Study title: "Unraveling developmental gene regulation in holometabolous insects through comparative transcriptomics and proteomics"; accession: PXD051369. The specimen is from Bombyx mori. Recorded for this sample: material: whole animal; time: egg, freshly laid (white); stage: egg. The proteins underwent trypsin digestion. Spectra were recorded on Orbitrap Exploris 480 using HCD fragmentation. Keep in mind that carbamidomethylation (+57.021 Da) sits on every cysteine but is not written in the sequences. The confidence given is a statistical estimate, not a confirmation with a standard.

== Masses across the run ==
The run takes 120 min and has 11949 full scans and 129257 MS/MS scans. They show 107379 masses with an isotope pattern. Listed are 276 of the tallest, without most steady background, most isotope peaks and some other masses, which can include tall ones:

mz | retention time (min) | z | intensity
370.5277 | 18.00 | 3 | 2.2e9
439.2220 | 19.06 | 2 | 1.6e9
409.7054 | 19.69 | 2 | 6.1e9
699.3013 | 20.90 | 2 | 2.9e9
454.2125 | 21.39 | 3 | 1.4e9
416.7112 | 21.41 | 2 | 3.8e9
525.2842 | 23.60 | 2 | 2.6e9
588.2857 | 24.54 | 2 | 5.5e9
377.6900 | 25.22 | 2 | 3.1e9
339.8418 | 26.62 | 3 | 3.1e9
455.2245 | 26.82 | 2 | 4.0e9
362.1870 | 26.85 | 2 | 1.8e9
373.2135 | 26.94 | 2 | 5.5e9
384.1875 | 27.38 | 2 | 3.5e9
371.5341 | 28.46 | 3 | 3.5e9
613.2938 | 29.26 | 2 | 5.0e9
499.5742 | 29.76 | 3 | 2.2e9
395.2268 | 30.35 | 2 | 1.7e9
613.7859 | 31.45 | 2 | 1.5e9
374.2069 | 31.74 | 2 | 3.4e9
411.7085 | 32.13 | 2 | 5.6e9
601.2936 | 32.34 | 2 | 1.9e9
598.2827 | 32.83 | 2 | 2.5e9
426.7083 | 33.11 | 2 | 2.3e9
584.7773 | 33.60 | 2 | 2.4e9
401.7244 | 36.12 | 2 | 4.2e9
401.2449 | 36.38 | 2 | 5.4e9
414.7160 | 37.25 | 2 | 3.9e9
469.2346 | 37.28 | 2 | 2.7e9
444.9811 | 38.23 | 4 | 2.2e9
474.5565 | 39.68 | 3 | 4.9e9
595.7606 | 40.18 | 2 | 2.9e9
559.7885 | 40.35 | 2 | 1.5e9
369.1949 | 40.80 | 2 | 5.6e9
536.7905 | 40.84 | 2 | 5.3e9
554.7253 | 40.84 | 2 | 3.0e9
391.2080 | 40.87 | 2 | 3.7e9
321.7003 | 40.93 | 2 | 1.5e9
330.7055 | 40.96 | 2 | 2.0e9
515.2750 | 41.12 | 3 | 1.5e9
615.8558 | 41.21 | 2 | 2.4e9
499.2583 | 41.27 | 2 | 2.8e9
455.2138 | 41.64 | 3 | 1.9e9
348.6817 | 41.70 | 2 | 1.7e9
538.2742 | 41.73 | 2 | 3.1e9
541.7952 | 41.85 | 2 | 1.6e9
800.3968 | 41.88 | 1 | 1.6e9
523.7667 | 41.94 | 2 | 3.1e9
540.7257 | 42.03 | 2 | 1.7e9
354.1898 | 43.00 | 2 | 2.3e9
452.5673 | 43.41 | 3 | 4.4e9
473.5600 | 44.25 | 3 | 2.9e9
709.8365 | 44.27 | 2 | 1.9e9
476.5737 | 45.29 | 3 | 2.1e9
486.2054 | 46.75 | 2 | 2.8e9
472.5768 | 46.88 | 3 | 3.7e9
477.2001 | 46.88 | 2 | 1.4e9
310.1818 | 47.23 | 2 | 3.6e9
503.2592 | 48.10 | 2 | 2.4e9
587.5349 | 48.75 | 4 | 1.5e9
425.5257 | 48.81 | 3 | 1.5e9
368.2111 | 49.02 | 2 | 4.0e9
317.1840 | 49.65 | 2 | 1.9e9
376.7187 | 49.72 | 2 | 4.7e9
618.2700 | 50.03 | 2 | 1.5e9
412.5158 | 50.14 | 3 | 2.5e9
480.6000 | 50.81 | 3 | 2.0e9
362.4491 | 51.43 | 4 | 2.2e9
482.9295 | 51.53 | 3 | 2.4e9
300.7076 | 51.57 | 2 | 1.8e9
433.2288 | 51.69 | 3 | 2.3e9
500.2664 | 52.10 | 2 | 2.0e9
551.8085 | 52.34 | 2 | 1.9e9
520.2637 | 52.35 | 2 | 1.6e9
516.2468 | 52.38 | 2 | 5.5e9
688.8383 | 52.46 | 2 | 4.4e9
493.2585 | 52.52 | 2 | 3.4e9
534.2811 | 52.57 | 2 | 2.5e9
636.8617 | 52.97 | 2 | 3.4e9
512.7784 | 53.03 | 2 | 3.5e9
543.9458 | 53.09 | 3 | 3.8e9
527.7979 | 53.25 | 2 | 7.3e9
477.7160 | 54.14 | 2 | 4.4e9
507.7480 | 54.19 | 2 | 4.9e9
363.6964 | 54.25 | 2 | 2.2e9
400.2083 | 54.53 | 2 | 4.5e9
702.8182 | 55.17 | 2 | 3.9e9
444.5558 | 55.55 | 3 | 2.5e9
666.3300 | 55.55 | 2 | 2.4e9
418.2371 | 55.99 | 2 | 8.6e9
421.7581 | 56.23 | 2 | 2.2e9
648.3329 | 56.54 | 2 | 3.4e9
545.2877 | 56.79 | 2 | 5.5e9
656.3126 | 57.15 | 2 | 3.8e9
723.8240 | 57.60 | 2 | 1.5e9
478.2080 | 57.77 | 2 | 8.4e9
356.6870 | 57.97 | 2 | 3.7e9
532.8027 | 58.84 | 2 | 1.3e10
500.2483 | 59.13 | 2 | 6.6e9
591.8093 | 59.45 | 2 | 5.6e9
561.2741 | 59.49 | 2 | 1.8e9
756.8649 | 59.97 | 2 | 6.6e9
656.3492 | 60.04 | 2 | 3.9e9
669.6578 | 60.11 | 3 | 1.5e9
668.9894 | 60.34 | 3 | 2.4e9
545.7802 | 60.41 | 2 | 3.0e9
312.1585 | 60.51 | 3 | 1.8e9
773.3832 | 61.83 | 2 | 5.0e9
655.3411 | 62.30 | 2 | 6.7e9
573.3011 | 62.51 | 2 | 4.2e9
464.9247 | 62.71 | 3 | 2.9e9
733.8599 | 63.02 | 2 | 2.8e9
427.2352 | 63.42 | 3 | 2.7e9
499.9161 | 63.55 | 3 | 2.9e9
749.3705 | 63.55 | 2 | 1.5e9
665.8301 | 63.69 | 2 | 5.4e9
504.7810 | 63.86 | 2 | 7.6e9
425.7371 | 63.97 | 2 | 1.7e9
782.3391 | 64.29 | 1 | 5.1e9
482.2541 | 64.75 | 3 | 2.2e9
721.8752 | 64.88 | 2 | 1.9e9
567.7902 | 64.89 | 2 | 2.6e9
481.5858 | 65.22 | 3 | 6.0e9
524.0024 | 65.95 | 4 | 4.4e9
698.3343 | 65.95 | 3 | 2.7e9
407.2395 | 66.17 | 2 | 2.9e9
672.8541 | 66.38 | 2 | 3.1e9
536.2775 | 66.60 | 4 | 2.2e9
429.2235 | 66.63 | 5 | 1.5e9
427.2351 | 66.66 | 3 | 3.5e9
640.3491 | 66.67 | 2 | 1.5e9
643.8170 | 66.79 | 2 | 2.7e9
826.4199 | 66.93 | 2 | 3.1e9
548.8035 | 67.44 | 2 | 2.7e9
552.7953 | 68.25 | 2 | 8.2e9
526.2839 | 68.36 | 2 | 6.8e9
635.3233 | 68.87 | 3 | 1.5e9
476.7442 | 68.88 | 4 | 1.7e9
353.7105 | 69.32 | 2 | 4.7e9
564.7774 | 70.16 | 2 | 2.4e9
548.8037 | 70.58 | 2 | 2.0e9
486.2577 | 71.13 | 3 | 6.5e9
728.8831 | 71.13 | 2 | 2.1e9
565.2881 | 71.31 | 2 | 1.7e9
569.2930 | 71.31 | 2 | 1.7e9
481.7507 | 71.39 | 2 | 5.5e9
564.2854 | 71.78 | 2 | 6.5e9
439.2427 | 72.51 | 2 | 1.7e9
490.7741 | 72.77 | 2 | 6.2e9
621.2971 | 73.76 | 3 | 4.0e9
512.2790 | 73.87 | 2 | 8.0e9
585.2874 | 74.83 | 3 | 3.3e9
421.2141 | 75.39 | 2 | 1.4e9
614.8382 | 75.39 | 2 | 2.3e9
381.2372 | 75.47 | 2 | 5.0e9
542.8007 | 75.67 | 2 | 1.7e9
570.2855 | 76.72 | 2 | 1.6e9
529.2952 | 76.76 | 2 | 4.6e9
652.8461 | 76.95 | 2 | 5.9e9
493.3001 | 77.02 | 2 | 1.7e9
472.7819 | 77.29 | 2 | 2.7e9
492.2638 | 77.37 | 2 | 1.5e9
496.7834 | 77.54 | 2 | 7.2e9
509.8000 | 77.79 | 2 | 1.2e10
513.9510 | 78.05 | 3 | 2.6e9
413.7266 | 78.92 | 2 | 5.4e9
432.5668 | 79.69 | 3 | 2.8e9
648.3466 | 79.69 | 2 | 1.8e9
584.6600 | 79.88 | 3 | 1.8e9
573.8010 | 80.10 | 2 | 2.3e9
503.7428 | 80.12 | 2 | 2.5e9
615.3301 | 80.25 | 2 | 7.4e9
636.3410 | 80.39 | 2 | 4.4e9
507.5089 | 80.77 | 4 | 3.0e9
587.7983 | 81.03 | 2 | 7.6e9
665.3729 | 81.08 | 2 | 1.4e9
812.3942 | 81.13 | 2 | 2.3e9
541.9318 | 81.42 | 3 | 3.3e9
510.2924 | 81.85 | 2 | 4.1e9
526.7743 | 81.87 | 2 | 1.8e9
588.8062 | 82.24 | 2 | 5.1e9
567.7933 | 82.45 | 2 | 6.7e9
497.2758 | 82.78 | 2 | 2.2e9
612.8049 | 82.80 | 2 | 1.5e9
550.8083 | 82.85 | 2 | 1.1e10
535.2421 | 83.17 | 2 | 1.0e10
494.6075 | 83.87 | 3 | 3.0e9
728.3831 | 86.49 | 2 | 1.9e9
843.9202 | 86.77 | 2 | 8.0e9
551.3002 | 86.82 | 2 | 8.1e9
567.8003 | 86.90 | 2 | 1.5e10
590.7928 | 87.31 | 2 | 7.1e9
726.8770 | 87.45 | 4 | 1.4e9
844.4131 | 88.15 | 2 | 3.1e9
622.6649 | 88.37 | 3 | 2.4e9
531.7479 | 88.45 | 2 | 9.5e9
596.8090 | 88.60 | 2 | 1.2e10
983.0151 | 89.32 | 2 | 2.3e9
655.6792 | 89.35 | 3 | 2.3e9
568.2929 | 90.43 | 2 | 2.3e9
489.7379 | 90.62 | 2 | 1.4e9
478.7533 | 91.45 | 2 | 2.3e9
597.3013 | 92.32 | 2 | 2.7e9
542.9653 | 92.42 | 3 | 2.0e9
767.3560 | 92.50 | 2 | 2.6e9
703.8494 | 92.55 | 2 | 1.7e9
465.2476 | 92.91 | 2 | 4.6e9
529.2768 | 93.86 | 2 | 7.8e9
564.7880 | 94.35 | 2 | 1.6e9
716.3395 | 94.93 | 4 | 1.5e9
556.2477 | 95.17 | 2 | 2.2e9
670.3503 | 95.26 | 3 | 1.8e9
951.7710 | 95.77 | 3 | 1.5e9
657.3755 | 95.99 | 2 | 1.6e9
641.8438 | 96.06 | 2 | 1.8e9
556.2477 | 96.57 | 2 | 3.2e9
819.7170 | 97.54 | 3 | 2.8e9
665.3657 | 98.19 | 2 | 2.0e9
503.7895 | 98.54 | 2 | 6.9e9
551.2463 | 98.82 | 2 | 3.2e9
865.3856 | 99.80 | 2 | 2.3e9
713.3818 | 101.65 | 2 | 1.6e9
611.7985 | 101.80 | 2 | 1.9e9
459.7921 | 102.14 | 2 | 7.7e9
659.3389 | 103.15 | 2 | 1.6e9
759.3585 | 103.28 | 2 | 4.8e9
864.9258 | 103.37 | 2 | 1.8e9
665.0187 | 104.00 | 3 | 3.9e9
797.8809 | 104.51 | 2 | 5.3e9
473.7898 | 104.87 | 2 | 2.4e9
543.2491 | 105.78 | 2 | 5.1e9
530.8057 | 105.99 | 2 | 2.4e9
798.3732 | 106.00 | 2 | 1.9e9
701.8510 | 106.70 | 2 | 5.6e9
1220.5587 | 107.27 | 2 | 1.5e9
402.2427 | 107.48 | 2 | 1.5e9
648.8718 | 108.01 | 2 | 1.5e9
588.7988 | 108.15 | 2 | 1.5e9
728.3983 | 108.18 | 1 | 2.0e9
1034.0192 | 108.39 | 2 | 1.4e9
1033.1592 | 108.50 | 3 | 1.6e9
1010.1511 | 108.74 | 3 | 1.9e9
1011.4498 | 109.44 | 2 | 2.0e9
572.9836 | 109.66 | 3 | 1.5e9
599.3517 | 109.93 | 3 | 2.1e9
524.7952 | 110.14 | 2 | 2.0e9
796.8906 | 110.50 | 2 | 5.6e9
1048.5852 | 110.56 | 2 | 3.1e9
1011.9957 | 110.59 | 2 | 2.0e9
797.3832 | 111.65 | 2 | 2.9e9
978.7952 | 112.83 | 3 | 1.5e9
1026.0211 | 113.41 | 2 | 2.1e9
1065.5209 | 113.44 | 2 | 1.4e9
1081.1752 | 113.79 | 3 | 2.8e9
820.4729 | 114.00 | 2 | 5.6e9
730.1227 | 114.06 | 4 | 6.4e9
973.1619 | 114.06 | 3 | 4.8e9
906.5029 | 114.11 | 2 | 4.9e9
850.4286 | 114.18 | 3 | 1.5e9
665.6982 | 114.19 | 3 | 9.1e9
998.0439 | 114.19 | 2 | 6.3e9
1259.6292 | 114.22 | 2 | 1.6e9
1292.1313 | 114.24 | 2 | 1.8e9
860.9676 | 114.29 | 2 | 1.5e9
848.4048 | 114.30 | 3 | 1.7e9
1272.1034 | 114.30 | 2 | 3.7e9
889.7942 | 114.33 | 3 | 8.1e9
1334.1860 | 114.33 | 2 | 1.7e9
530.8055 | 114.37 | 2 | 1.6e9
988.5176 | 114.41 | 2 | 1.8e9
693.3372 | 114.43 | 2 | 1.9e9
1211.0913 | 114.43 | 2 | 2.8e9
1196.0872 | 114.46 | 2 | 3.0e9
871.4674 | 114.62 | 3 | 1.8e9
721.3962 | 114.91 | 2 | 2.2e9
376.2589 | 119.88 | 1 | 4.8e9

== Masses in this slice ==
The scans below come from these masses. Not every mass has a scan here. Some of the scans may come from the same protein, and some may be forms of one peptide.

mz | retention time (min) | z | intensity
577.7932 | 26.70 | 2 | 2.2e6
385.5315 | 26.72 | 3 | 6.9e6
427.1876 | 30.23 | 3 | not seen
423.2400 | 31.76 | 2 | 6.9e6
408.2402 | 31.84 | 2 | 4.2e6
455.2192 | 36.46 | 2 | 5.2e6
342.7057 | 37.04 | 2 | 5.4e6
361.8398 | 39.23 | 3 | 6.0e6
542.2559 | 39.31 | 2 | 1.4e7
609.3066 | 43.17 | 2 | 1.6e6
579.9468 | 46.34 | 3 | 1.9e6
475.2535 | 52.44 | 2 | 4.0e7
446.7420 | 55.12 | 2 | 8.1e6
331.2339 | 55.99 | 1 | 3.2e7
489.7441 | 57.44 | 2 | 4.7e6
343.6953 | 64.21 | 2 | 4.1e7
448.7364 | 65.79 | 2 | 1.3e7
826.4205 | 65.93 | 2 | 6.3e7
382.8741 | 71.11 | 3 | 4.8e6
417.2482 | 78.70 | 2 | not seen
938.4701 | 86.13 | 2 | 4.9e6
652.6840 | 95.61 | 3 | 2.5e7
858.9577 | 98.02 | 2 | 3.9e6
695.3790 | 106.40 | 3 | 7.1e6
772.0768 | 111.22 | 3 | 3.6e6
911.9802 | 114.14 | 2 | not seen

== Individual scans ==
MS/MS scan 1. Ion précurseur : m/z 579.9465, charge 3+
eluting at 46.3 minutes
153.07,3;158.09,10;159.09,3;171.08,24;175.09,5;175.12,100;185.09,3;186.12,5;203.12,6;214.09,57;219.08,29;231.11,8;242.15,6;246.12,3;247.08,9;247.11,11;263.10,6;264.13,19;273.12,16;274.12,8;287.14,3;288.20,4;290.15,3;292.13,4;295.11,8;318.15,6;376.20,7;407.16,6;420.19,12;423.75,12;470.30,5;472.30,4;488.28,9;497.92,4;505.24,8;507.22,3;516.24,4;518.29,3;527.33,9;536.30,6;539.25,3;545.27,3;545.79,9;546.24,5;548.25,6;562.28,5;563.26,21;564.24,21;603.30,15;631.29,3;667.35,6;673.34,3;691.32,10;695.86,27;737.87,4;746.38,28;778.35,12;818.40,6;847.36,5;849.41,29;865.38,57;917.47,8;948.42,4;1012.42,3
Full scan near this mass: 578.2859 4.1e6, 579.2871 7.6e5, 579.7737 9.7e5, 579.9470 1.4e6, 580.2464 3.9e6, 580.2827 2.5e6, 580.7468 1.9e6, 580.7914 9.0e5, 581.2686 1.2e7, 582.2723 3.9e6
Proposed peptide: DMTGKDDEYRPAAIR (prob. 99%)
From: Coatomer subunit gamma (copg1, Q9NKX3)
Peaks accounted for: y1 +R at 175.12, y2 +I at 288.20, y5 +PAA at 527.33, y7^2+ +YR at 423.75, y8^2+ +E at 488.28, y9^2+ +D at 545.79, y10^2+ +D at 603.30, y11^2+ +K at 667.35, y12^2+ +G at 695.86, y13^2+ +T at 746.38, y13^3+ at 497.92, b2 +DM at 247.08, y1-NH3 at 158.09, y13-NH3^2+ at 737.87, a2 at 219.08, DEYR internal at 564.24
Probably co-isolated: FM[Oxidation]SSWESNR (2+, m/z 580.24): b2 at 295.11, y3 at 376.20, y4 at 505.24, y5 at 691.32, y6 at 778.35, y7 at 865.38, y8 at 1012.42

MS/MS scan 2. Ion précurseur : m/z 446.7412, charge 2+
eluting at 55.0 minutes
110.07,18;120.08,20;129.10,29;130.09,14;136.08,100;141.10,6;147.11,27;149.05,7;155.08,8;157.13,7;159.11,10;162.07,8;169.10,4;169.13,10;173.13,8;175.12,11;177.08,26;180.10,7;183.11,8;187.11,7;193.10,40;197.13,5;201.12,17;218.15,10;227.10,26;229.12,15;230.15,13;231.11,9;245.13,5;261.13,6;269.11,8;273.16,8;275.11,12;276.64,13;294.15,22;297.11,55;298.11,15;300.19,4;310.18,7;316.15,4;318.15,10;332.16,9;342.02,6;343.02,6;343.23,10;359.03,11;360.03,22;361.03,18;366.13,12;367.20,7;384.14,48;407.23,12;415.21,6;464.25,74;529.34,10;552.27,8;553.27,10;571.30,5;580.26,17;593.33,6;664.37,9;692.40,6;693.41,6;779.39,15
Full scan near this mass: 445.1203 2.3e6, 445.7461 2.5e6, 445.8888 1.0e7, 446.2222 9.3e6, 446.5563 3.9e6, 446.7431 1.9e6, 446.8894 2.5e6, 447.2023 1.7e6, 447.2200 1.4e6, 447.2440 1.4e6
Proposed peptide: LDSIPGYK (prob. 99%)
From: Coatomer subunit gamma (copg1, Q9NKX3)
Peaks accounted for: y1 +K at 147.11, y2 +Y at 310.18, y3 +G at 367.20, y4 +P at 464.25, y6 +SI at 664.37, y7 +D at 779.39, b2 +LD at 229.12, b3 +S at 316.15, y1-H2O at 129.10, y1-NH3 at 130.09, a2 at 201.12, PGY internal at 318.15, Imm-Y at 136.08

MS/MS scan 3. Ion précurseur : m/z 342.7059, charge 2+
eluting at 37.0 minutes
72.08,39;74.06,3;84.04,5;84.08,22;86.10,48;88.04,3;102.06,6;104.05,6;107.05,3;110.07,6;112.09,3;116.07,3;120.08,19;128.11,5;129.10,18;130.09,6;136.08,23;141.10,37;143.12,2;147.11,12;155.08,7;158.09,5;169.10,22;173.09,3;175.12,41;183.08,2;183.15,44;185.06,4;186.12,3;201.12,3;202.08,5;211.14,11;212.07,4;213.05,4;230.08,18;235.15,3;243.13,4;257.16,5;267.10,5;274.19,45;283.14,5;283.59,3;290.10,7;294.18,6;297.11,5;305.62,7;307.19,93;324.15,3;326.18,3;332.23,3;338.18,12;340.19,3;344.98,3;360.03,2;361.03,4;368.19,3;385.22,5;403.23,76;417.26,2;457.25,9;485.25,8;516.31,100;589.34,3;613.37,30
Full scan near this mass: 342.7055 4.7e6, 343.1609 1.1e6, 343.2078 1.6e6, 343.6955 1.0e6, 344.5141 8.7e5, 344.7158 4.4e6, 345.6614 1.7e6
Proposed peptide: not identified

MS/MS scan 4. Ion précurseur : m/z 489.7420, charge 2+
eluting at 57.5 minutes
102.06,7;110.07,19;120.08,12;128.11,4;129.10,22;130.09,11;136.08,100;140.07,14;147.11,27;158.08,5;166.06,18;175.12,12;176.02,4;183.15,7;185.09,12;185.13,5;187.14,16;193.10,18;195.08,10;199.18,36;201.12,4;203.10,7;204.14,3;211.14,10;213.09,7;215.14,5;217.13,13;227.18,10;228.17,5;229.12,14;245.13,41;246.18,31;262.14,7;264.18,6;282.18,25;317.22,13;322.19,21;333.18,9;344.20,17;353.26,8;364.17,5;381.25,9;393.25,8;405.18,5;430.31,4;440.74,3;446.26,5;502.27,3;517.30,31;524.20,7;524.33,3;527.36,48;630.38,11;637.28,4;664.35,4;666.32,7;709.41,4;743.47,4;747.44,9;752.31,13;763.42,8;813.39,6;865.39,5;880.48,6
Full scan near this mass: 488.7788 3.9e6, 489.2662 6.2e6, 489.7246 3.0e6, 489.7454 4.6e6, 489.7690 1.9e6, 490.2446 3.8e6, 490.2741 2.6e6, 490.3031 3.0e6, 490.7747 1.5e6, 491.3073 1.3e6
Proposed peptide: ILDICCGK (prob. 90%)
From: mRNA cap guanine-N(7) methyltransferase (101745600, A0A8R2AFY5)
Peaks accounted for: y1 +K at 147.11, y2 +G at 204.14, y3 +C at 364.17, y4 +C at 524.20, y5 +I at 637.28, y6 +D at 752.31, y7 +L at 865.39, b2 +IL at 227.18, y1-H2O at 129.10, y1-NH3 at 130.09, a2 at 199.18
Probably co-isolated: ETGYPLAVK (2+, m/z 489.27): y2 at 246.18, y3 at 317.22, y4 at 430.31, y5 at 527.36, y7 at 747.44

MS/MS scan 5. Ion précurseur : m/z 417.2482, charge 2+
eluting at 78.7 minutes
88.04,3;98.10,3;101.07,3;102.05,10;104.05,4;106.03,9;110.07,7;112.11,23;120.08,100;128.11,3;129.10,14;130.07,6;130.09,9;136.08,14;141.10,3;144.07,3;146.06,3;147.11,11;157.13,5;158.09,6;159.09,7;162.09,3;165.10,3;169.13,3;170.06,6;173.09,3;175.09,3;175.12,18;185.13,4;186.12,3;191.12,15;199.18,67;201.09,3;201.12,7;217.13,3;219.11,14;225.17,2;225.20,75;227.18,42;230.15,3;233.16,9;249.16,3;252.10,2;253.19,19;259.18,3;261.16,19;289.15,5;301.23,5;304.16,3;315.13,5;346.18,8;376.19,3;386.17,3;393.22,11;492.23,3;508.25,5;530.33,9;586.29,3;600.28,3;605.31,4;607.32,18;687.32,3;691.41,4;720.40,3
Proposed peptide: LIVDAFR (prob. 95%)
From: Spatacsin C-terminal domain-containing protein (A0A8R2GBQ6)
Peaks accounted for: y1 +R at 175.12, y3 +AF at 393.22, y4 +D at 508.25, y5 +V at 607.32, y5^2+ at 304.16, y6 +I at 720.40, b2 +LI at 227.18, y1-NH3 at 158.09, a2 at 199.18, AF-CO internal at 191.12, AF internal at 219.11, Imm-D at 88.04, Imm-F at 120.08

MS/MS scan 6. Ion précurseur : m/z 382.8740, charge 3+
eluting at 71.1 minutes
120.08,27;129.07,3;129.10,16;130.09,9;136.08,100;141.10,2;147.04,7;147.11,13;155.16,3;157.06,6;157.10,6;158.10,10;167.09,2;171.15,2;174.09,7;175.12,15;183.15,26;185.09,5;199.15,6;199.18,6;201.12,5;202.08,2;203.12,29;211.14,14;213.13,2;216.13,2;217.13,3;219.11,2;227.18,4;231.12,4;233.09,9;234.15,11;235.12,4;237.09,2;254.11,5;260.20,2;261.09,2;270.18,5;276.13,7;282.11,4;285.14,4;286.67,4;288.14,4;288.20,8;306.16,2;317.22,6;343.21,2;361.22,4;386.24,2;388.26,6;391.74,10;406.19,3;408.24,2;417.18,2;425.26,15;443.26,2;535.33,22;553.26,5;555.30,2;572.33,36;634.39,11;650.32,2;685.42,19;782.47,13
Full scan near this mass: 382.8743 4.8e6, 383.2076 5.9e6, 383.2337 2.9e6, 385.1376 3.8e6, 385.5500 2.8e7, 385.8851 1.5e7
Proposed peptide: YNSPIFHLR (prob. 99%)
From: mRNA cap guanine-N(7) methyltransferase (101745600, A0A8R2AFY5)
Peaks accounted for: y1 +R at 175.12, y2 +L at 288.20, y3 +H at 425.26, y3^2+ at 213.13, y4 +F at 572.33, y4^2+ at 286.67, y5 +I at 685.42, y5^2+ at 343.21, y6 +P at 782.47, y6^2+ at 391.74, y3-NH3 at 408.24, y4-NH3 at 555.30, b2-NH3 at 261.09, SP-CO internal at 157.10, NS-CO internal at 174.09, PI-CO internal at 183.15, SP internal at 185.09, NS internal at 202.08, PI internal at 211.14, FH internal at 285.14, Imm-F at 120.08, Imm-Y at 136.08

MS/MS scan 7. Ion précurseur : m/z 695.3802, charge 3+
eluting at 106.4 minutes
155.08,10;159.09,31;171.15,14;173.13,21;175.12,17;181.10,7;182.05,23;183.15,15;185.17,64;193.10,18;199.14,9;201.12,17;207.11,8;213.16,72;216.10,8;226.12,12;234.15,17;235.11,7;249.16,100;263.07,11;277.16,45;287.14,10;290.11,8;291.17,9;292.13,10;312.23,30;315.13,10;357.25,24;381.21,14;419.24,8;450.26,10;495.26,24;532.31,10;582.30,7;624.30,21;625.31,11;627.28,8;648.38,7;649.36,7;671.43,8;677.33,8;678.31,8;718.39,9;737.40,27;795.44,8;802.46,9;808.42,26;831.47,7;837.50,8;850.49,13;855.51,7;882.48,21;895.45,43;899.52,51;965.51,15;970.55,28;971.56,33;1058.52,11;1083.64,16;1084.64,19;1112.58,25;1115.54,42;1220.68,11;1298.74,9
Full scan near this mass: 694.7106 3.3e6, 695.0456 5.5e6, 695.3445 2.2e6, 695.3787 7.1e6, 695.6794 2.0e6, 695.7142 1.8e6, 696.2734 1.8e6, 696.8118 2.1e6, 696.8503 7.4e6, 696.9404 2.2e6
Proposed peptide: IVVVTGGATGIGYSIAENFSK as its M+1 isotope (prob. 90%)
From: Alcohol dehydrogenase (101745470, A0A8R2AH85)
Peaks accounted for: y2 +SK at 234.15, y3 +F at 381.21, y4 +N at 495.26, y5 +E at 624.30, y7 +IA at 808.42, y8 +S at 895.45, y9 +Y at 1058.52, y10 +G at 1115.54, b2 +IV at 213.16, b3 +V at 312.23, y6-H2O at 677.33, y6-NH3 at 678.31, a2 at 185.17, TGG internal at 216.10, TGGA internal at 287.14, AEN internal at 315.13

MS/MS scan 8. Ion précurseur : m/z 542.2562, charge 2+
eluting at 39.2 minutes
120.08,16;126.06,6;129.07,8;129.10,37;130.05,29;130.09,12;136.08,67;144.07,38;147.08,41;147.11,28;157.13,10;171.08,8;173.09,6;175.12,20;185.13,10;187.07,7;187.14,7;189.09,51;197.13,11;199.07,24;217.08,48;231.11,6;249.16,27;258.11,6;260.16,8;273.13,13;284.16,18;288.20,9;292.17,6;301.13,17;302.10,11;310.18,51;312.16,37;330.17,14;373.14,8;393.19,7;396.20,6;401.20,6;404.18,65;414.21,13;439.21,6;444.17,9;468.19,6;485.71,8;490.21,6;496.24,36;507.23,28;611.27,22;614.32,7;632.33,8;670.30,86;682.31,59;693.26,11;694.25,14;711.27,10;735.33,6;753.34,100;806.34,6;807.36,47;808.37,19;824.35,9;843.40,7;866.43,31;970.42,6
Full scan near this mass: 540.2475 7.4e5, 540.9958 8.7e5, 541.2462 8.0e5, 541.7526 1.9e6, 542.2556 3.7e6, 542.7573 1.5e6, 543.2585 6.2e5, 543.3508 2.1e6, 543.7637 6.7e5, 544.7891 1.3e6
Proposed peptide: LYHYNMSR (prob. 99%)
From: Alcohol dehydrogenase (101745470, A0A8R2AH85)
Peaks accounted for: y1 +R at 175.12, y3 +MS at 393.19, y4 +N at 507.23, y5 +Y at 670.30, y6 +H at 807.36, y6^2+ at 404.18, y7 +Y at 970.42, y7^2+ at 485.71, b3 +LYH at 414.21, y4-NH3 at 490.21, b3-H2O at 396.20, a2 at 249.16, Imm-Y at 136.08

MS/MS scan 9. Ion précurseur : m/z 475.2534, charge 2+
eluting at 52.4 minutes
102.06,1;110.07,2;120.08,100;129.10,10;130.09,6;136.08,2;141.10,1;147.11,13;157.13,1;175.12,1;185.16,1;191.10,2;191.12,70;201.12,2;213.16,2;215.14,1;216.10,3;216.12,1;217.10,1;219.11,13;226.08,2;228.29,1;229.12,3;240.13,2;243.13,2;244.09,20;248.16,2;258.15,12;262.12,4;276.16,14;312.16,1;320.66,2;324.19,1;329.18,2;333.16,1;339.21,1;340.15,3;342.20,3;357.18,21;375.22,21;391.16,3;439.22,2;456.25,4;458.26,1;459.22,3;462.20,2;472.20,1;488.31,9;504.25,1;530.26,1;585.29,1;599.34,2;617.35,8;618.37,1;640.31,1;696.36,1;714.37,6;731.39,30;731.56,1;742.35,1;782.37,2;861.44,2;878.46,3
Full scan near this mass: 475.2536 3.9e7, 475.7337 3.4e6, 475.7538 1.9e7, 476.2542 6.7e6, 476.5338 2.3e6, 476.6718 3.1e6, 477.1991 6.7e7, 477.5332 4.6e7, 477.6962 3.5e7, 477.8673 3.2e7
Proposed peptide: AFNEIVEK (prob. 99%)
From: Alcohol dehydrogenase (101745470, A0A8R2AH85)
Peaks accounted for: y1 +K at 147.11, y2 +E at 276.16, y3 +V at 375.22, y4 +I at 488.31, y5 +E at 617.35, y6 +N at 731.39, y7 +F at 878.46, b2 +AF at 219.11, b3 +N at 333.16, b4 +E at 462.20, y1-H2O at 129.10, y1-NH3 at 130.09, y2-H2O at 258.15, y5-H2O at 599.34, y6-NH3 at 714.37, y7-NH3 at 861.44, a2 at 191.12, IV-CO internal at 185.16, VE-CO internal at 201.12, IV internal at 213.16, EI-CO internal at 215.14, NE-CO internal at 216.10, NE-H2O internal at 226.08, VE internal at 229.12, EI internal at 243.13, NE internal at 244.09, FN internal at 262.12, EIV-H2O internal at 324.19, EIV internal at 342.20, NEI internal at 357.18, FNE internal at 391.16, NEIV internal at 456.25, FNEI internal at 504.25, Imm-E at 102.06, Imm-F at 120.08

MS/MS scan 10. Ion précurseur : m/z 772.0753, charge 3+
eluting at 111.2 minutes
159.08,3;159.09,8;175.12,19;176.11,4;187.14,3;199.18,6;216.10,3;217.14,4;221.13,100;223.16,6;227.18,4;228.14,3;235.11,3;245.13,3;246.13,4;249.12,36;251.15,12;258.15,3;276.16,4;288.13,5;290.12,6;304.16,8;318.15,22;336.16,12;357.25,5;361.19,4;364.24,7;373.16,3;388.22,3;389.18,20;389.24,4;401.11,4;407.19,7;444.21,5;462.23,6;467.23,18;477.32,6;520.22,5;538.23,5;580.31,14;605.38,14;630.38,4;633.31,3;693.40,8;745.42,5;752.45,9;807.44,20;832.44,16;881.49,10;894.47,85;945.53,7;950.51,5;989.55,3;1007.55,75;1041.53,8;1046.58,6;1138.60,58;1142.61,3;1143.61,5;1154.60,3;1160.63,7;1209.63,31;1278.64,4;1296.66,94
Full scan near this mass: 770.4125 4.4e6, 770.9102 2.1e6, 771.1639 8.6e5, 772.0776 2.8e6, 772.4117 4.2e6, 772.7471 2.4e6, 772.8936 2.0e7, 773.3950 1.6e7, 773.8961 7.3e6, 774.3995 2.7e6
Proposed peptide: HLILQFECLNTLSDQLLEK (prob. 99%)
From: Coatomer subunit gamma (copg1, Q9NKX3)
Peaks accounted for: y2 +EK at 276.16, y3 +L at 389.24, y5 +QL at 630.38, y6 +D at 745.42, y7 +S at 832.44, y8 +L at 945.53, y9 +T at 1046.58, y10 +N at 1160.63, b2 +HL at 251.15, b3 +I at 364.24, b4 +L at 477.32, b5 +Q at 605.38, b6 +F at 752.45, b7 +E at 881.49, b8 +C at 1041.53, b9 +L at 1154.60, y2-H2O at 258.15, y10-H2O at 1142.61, y10-NH3 at 1143.61, a2 at 223.16
Probably co-isolated: TFSAMLSNLLYER (2+, m/z 772.89): y1 at 175.12, b2 at 249.12, y2 at 304.16, b3 at 336.16, b4 at 407.19, y3 at 467.23, b5 at 538.23, y4 at 580.31, y5 at 693.40, y6 at 807.44, y7 at 894.47, y8 at 1007.55, y9 at 1138.60, y10 at 1209.63, y11 at 1296.66

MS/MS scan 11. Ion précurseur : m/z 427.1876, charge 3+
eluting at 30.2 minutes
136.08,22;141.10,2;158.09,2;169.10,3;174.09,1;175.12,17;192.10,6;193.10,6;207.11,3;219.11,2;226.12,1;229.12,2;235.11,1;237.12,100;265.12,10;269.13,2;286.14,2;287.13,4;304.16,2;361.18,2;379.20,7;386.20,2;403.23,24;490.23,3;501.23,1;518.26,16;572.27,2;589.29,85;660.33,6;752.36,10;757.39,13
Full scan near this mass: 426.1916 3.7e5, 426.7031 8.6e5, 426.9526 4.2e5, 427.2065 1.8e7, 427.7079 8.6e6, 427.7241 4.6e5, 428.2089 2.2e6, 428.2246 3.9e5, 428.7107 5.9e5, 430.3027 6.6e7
Proposed peptide: unassigned

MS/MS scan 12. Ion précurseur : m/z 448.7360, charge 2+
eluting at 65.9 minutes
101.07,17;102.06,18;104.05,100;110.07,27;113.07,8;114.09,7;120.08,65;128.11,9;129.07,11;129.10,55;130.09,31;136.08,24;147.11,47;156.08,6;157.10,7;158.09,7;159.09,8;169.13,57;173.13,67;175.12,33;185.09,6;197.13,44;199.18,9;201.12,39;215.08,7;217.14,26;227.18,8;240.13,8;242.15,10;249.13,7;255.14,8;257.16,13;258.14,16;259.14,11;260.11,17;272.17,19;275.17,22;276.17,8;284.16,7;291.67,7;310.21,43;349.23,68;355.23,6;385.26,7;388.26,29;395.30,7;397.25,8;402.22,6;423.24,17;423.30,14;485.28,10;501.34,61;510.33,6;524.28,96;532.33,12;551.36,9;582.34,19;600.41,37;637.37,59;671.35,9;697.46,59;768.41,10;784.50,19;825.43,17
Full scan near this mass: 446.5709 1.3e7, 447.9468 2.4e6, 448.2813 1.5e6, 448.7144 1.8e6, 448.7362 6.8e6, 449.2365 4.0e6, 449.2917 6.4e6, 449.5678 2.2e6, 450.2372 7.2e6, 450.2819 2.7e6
Proposed peptide: AGMITFTR (prob. 99%)
From: Alcohol dehydrogenase (101745470, A0A8R2AH85)
Peaks accounted for: y1 +R at 175.12, y2 +T at 276.17, y3 +F at 423.24, y4 +T at 524.28, y5 +I at 637.37, y6 +M at 768.41, y7 +G at 825.43, b2 +AG at 129.07, b3 +M at 260.11, y1-NH3 at 158.09, y2-NH3 at 259.14, a2 at 101.07, Imm-M at 104.05, Imm-F at 120.08
Probably co-isolated: ISPVLLQK (2+, m/z 449.29): y1 at 147.11, b2 at 201.12, y2 at 275.17, y3 at 388.26, b4 at 397.25, y4 at 501.34, b5 at 510.33, y5 at 600.41, y6 at 697.46, y7 at 784.50

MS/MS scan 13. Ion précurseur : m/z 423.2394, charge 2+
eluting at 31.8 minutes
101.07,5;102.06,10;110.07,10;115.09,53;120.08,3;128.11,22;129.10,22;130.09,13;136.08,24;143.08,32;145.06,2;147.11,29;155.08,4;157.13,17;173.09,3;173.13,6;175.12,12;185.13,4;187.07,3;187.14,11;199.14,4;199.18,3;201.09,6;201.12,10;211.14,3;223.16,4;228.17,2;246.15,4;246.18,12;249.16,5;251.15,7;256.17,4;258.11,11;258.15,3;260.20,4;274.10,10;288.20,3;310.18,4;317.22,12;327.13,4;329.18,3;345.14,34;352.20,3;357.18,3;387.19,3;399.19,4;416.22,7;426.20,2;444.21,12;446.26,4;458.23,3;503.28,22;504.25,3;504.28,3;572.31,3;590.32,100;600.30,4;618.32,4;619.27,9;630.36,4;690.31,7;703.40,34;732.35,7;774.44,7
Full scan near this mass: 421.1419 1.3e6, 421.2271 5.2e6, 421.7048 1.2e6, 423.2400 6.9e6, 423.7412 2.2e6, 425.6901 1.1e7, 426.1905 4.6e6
Proposed peptide: AAISGEAVK (prob. 99%)
From: Coatomer subunit gamma (copg1, Q9NKX3)
Peaks accounted for: y1 +K at 147.11, y2 +V at 246.18, y3 +A at 317.22, y4 +E at 446.26, y5 +G at 503.28, y6 +S at 590.32, y7 +I at 703.40, y7^2+ at 352.20, y8 +A at 774.44, b2 +AA at 143.08, b3 +I at 256.17, b7 at 600.30, y1-H2O at 129.10, y1-NH3 at 130.09, y6-H2O at 572.31, a2 at 115.09, a3 at 228.17, SG internal at 145.06, AI-CO internal at 157.13, EA-CO internal at 173.09, IS-CO internal at 173.13, AI internal at 185.13, GE internal at 187.07, EA internal at 201.09, IS internal at 201.12, GEA internal at 258.11, ISG internal at 258.15, SGE internal at 274.10, AISG internal at 329.18, SGEA internal at 345.14, GEAV internal at 357.18, ISGE internal at 387.19, Imm-E at 102.06

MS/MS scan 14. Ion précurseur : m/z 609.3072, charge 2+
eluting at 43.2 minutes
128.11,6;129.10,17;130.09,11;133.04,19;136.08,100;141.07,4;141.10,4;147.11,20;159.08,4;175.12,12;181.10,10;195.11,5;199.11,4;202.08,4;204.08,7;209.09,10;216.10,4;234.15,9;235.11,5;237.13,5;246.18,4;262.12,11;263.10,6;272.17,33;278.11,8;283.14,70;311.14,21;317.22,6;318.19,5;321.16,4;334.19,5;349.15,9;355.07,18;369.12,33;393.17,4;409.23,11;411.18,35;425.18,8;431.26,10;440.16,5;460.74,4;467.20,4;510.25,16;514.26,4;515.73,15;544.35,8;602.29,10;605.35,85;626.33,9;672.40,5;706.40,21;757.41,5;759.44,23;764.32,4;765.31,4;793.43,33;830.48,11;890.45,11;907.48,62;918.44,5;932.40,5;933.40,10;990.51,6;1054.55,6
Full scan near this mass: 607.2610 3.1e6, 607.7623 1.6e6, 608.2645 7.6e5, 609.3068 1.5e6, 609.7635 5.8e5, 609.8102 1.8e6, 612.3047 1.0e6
Proposed peptide: YFNSTPVHPR (prob. 99%)
From: Coatomer subunit gamma (copg1, Q9NKX3)
Peaks accounted for: y1 +R at 175.12, y2 +P at 272.17, y3 +H at 409.23, y5 +PV at 605.35, y6 +T at 706.40, y7 +S at 793.43, y8 +N at 907.48, y9 +F at 1054.55, b2 +YF at 311.14, b3 +N at 425.18, y8-NH3 at 890.45, a2 at 283.14, TP-H2O internal at 181.10, TP internal at 199.11, NS internal at 202.08, VH internal at 237.13, FN internal at 262.12, PVH internal at 334.19, FNS internal at 349.15, Imm-Y at 136.08

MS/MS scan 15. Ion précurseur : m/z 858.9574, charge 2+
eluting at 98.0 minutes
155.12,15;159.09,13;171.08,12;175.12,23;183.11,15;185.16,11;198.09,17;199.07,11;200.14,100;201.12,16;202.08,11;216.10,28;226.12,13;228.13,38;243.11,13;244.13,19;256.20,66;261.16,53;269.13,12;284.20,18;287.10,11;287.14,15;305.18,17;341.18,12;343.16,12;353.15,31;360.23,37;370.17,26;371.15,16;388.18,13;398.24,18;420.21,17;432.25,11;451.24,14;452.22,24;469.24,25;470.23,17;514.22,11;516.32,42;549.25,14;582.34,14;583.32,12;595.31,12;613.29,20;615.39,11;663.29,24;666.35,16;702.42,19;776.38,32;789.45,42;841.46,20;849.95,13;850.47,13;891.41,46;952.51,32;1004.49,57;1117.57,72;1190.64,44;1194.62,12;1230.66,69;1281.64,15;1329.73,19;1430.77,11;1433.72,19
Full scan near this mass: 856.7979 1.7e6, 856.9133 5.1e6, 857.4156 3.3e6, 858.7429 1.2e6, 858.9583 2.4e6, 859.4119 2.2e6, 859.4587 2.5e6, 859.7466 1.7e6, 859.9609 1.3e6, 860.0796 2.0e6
Proposed peptide: QSATVIILDLNEDTGK (prob. 99%)
From: Alcohol dehydrogenase (101745470, A0A8R2AH85)
Peaks accounted for: y3 +TGK at 305.18, y4 +D at 420.21, y5 +E at 549.25, y6 +N at 663.29, y7 +L at 776.38, y8 +D at 891.41, y9 +L at 1004.49, y10 +I at 1117.57, y11 +I at 1230.66, y12 +V at 1329.73, y13 +T at 1430.77, b2 +QS at 216.10, b3 +A at 287.14, b4 +T at 388.18, b2-H2O at 198.09, b2-NH3 at 199.07, b3-H2O at 269.13, b4-H2O at 370.17, b4-NH3 at 371.15, b5-H2O at 469.24, b5-NH3 at 470.23, p-H2O^2+ at 849.95

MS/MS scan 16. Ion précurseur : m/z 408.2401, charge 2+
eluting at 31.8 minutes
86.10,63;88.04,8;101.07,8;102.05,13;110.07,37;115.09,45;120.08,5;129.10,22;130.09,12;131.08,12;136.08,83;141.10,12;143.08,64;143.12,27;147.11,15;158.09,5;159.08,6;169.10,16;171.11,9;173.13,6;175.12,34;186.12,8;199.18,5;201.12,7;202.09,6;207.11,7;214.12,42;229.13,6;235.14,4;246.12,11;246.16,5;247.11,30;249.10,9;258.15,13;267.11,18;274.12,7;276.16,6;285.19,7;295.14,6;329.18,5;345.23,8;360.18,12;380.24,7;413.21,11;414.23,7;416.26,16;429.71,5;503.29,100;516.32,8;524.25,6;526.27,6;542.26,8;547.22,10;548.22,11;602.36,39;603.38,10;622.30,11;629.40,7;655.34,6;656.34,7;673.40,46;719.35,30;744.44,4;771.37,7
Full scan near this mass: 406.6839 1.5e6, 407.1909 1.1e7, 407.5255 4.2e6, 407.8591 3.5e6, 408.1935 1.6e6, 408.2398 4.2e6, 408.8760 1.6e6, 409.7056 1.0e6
Proposed peptide: AAAVSAVAR (prob. 99%)
From: Coatomer subunit gamma (copg1, Q9NKX3)
Peaks accounted for: y1 +R at 175.12, y2 +A at 246.16, y3 +V at 345.23, y4 +A at 416.26, y5 +S at 503.29, y6 +V at 602.36, y7 +A at 673.40, y8 +A at 744.44, b2 +AA at 143.08, b3 +A at 214.12, y1-NH3 at 158.09, y2-NH3 at 229.13, a2 at 115.09, a3 at 186.12, AVS internal at 258.15, AAVS internal at 329.18

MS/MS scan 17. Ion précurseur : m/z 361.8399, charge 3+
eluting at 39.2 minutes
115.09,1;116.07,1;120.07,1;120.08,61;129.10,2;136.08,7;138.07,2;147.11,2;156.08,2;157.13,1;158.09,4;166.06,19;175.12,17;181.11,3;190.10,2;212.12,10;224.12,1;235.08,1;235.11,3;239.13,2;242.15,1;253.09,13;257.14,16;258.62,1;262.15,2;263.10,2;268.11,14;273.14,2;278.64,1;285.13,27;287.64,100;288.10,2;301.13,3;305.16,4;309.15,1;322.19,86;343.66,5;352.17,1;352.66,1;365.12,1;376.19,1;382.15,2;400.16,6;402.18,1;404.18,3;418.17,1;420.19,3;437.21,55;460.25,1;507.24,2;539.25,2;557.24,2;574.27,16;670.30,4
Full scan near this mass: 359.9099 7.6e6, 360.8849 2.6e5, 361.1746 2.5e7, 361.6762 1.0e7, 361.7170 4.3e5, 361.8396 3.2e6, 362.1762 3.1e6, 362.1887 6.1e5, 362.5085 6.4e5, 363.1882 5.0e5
Same neutral mass as scan 8, in a different charge state and at about the same time. The peaks in common include scan 8's y1, y4, y5 and y6^2+.
Proposed peptide: LYHYNMSR (prob. 90%)
From: Alcohol dehydrogenase (101745470, A0A8R2AH85)
Peaks accounted for: y1 +R at 175.12, y2 +S at 262.15, y4 +NM at 507.24, y5 +Y at 670.30, y6^2+ +H at 404.18, y1-NH3 at 158.09, Imm-Y at 136.08

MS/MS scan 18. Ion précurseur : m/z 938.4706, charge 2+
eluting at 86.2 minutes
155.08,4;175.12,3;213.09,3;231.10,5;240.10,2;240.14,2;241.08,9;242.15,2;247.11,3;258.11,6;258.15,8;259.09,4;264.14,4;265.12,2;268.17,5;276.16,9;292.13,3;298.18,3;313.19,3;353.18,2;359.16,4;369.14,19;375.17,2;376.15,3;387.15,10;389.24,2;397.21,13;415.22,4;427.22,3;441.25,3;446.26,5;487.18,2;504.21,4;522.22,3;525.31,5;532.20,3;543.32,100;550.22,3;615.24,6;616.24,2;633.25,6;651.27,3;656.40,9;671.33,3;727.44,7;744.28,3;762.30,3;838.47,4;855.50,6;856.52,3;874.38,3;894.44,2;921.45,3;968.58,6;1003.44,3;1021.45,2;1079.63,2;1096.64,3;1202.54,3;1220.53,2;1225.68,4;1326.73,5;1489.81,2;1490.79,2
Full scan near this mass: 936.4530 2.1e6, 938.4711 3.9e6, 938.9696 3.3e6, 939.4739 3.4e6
Proposed peptide: EEQYTEQLQAIPGIEK (prob. 99%)
From: Coatomer subunit gamma (copg1, Q9NKX3)
Peaks accounted for: y2 +EK at 276.16, y3 +I at 389.24, y4 +G at 446.26, y5 +P at 543.32, y6 +I at 656.40, y7 +A at 727.44, y8 +Q at 855.50, y9 +L at 968.58, y10 +Q at 1096.64, y11 +E at 1225.68, y12 +T at 1326.73, y13 +Y at 1489.81, b2 +EE at 259.09, b3 +Q at 387.15, b4 +Y at 550.22, b5 +T at 651.27, b8 +EQL at 1021.45, y2-H2O at 258.15, y5-H2O at 525.31, y8-NH3 at 838.47, b2-H2O at 241.08, b3-H2O at 369.14, b4-H2O at 532.20, b5-H2O at 633.25, b6-H2O at 762.30, b8-H2O at 1003.44, b10-H2O at 1202.54, a2 at 231.10, a3 at 359.16, a4 at 522.22, PG internal at 155.08, QL internal at 242.15, YT-H2O internal at 247.11, EQ internal at 258.11, QY-CO internal at 264.14, YT internal at 265.12, IPG internal at 268.17, QY internal at 292.13, LQA internal at 313.19, PGIE internal at 397.21, QLQA internal at 441.25

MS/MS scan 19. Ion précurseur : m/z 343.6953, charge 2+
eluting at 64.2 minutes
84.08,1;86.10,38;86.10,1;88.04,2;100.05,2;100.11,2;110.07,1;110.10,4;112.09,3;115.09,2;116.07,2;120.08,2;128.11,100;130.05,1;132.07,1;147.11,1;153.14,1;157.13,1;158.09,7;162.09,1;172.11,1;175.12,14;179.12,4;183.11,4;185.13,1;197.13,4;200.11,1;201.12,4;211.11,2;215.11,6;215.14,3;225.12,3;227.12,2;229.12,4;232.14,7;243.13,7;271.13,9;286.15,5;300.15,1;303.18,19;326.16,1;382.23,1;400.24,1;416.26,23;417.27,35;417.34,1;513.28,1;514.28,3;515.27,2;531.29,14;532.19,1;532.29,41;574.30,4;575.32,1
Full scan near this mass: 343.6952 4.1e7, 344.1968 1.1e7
Proposed peptide: unassigned

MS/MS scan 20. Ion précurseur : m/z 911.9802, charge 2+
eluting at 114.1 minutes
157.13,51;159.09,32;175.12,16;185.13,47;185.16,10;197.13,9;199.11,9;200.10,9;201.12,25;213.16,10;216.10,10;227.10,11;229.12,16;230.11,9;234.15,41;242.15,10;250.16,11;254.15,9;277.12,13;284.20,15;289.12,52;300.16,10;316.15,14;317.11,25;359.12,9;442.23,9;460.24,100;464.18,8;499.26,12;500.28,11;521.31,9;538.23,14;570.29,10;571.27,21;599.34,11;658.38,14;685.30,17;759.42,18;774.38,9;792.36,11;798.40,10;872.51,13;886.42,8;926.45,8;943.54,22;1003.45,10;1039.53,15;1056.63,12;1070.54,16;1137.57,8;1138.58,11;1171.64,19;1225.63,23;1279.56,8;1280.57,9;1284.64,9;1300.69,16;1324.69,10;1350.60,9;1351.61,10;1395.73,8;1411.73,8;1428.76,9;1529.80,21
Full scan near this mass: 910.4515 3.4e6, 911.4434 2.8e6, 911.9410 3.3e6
Proposed peptide: DLAQAVSVLQIFCGSSK (prob. 90%)
From: Coatomer subunit gamma (copg1, Q9NKX3)
Peaks accounted for: y2 +SK at 234.15, y5 +CGS at 538.23, y6 +F at 685.30, y8 +QI at 926.45, y9 +L at 1039.53, y11 +SV at 1225.63, y12 +V at 1324.69, y13 +A at 1395.73, b2 +DL at 229.12, b3 +A at 300.16, b5 +QA at 499.26, a2 at 201.12

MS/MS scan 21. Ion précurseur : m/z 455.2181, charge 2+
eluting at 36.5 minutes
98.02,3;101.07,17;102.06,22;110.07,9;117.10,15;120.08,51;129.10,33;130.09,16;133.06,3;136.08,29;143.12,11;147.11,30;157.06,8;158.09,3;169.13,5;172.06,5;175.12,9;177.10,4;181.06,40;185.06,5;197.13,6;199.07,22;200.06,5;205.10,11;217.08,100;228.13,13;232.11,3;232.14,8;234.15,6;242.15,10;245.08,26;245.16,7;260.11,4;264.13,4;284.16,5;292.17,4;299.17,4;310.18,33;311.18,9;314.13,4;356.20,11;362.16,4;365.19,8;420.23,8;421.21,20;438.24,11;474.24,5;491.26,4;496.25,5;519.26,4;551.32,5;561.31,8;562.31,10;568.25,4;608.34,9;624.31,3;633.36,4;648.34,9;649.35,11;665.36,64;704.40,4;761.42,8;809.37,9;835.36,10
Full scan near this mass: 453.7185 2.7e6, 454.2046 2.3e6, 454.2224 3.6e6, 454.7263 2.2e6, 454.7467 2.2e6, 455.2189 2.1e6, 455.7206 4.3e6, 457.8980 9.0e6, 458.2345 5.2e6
Proposed peptide: DEGGLQYK (prob. 99%)
From: Coatomer subunit gamma (copg1, Q9NKX3)
Peaks accounted for: y1 +K at 147.11, y2 +Y at 310.18, y3 +Q at 438.24, y4 +L at 551.32, y5 +G at 608.34, y6 +G at 665.36, b2 +DE at 245.08, y1-H2O at 129.10, y1-NH3 at 130.09, y2-H2O at 292.17, y3-H2O at 420.23, y3-NH3 at 421.21, y6-NH3 at 648.34, a2 at 217.08, GGL internal at 228.13, LQ internal at 242.15, GLQ internal at 299.17, GGLQ internal at 356.20, Imm-Q at 101.07, Imm-E at 102.06, Imm-Y at 136.08

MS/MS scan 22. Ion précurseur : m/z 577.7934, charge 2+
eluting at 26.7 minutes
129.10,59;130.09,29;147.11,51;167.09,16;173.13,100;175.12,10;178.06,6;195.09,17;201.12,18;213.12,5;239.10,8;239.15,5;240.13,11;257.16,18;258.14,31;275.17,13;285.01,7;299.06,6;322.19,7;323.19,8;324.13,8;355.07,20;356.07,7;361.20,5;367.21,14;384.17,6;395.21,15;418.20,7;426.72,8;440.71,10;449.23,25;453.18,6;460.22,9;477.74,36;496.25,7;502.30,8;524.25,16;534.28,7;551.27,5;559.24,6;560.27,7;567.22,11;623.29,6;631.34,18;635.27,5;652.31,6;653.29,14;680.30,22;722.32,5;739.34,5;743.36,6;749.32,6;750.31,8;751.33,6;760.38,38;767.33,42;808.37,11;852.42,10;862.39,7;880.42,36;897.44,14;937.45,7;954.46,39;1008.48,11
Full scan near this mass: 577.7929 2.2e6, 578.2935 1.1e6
Proposed peptide: SLGHEENLQK (prob. 99%)
From: Alcohol dehydrogenase (101745470, A0A8R2AH85)
Peaks accounted for: y1 +K at 147.11, y2 +Q at 275.17, y4 +NL at 502.30, y5 +E at 631.34, y6 +E at 760.38, y7 +H at 897.44, y7^2+ at 449.23, y8 +G at 954.46, y8^2+ at 477.74, y9^2+ +L at 534.28, b2 +SL at 201.12, b3 +G at 258.14, b4 +H at 395.21, b5 +E at 524.25, b6 +E at 653.29, b7 +N at 767.33, b7^2+ at 384.17, b8 +L at 880.42, b8^2+ at 440.71, b9 +Q at 1008.48, y1-H2O at 129.10, y1-NH3 at 130.09, y2-H2O at 257.16, y6-NH3 at 743.36, y8-NH3 at 937.45, b3-H2O at 240.13, b6-H2O at 635.27, b7-H2O at 749.32, b7-NH3 at 750.31, a2 at 173.13, a4 at 367.21, a5 at 496.25, a7 at 739.34, a8 at 852.42, GH-CO internal at 167.09, GH internal at 195.09, GHE internal at 324.13, GHEE internal at 453.18

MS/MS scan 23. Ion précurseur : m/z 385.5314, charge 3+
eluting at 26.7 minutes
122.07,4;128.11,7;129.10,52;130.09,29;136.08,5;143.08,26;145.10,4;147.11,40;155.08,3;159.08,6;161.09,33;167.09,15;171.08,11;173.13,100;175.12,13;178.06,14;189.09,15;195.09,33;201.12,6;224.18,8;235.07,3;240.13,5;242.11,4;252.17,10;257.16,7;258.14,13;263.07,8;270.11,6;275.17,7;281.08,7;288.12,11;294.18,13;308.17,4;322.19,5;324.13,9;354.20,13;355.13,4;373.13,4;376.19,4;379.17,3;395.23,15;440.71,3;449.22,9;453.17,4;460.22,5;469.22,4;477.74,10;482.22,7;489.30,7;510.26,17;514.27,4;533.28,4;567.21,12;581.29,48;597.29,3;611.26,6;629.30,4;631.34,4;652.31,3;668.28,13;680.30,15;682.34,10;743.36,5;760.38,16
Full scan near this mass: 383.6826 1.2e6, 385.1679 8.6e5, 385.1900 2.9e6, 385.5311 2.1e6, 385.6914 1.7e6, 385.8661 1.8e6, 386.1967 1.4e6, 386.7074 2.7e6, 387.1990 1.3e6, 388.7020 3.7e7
The same neutral mass as scan 22, at another charge and at about the same time. Shared peaks include that scan's b3, b8^2+, y1, y2, y5, y6, y7^2+ and y8^2+.
Proposed peptide: SLGHEENLQK (prob. 99%)
From: Alcohol dehydrogenase (101745470, A0A8R2AH85)
Peaks accounted for: y1 +K at 147.11, y2 +Q at 275.17, y5 +ENL at 631.34, y6 +E at 760.38, y7^2+ +H at 449.22, y8^2+ +G at 477.74, b2 +SL at 201.12, b3 +G at 258.14, b8^2+ at 440.71, y1-H2O at 129.10, y1-NH3 at 130.09, y2-H2O at 257.16, y6-NH3 at 743.36, y8-NH3^2+ at 469.22, b3-H2O at 240.13, a2 at 173.13, LGH internal at 308.17, GHE internal at 324.13, EEN-H2O internal at 355.13, EEN internal at 373.13, GHEE internal at 453.17

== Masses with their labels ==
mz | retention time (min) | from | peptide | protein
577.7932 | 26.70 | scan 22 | SLGHEENLQK | Alcohol dehydrogenase (A0A8R2AH85)
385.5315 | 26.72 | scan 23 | SLGHEENLQK | Alcohol dehydrogenase (A0A8R2AH85)
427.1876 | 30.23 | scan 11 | no label | -
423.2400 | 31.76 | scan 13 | AAISGEAVK | copg1
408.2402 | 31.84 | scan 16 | AAAVSAVAR | copg1
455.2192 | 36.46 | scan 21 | DEGGLQYK | copg1
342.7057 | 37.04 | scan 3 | no label | -
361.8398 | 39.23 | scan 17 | LYHYNMSR | Alcohol dehydrogenase (A0A8R2AH85)
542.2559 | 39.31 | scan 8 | LYHYNMSR | Alcohol dehydrogenase (A0A8R2AH85)
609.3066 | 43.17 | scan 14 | YFNSTPVHPR | copg1
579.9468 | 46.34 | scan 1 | DMTGKDDEYRPAAIR | copg1
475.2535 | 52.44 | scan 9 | AFNEIVEK | Alcohol dehydrogenase (A0A8R2AH85)
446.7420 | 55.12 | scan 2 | LDSIPGYK | copg1
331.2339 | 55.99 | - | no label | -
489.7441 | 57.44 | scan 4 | ILDICCGK | mRNA cap guanine-N(7) methyltransferase (A0A8R2AFY5)
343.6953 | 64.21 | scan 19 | no label | -
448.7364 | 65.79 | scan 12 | AGMITFTR | Alcohol dehydrogenase (A0A8R2AH85)
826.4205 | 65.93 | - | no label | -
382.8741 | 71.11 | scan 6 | YNSPIFHLR | mRNA cap guanine-N(7) methyltransferase (A0A8R2AFY5)
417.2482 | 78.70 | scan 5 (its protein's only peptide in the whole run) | LIVDAFR | Spatacsin C-terminal domain-containing protein (A0A8R2GBQ6) (rests on one peptide)
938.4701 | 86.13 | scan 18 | EEQYTEQLQAIPGIEK | copg1
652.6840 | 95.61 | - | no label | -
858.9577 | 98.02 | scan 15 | QSATVIILDLNEDTGK | Alcohol dehydrogenase (A0A8R2AH85)
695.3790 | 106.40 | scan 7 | IVVVTGGATGIGYSIAENFSK as its M+1 isotope | Alcohol dehydrogenase (A0A8R2AH85)
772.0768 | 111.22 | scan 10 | HLILQFECLNTLSDQLLEK | copg1
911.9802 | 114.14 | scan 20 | DLAQAVSVLQIFCGSSK | copg1

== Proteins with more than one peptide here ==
- Scans 1, 2, 10, 13, 14, 16, 18, 20 and 21: 9 peptides of Coatomer subunit gamma (copg1, Q9NKX3). These scans cover residues 29-38, 108-122, 279-295, 402-409, 484-492, 602-617, 649-667, 672-679 and 804-812 of its 861 residues.
- Scans 4 and 6: 2 peptides of mRNA cap guanine-N(7) methyltransferase (101745600, A0A8R2AFY5). These scans cover residues 57-65 and 94-101 of its 394 residues.
- Scans 7, 8, 9, 12, 15, 17, 22 and 23: 6 peptides of Alcohol dehydrogenase (101745470, A0A8R2AH85). These scans cover residues 9-45, 70-77, 113-120 and 151-168 of its 247 residues.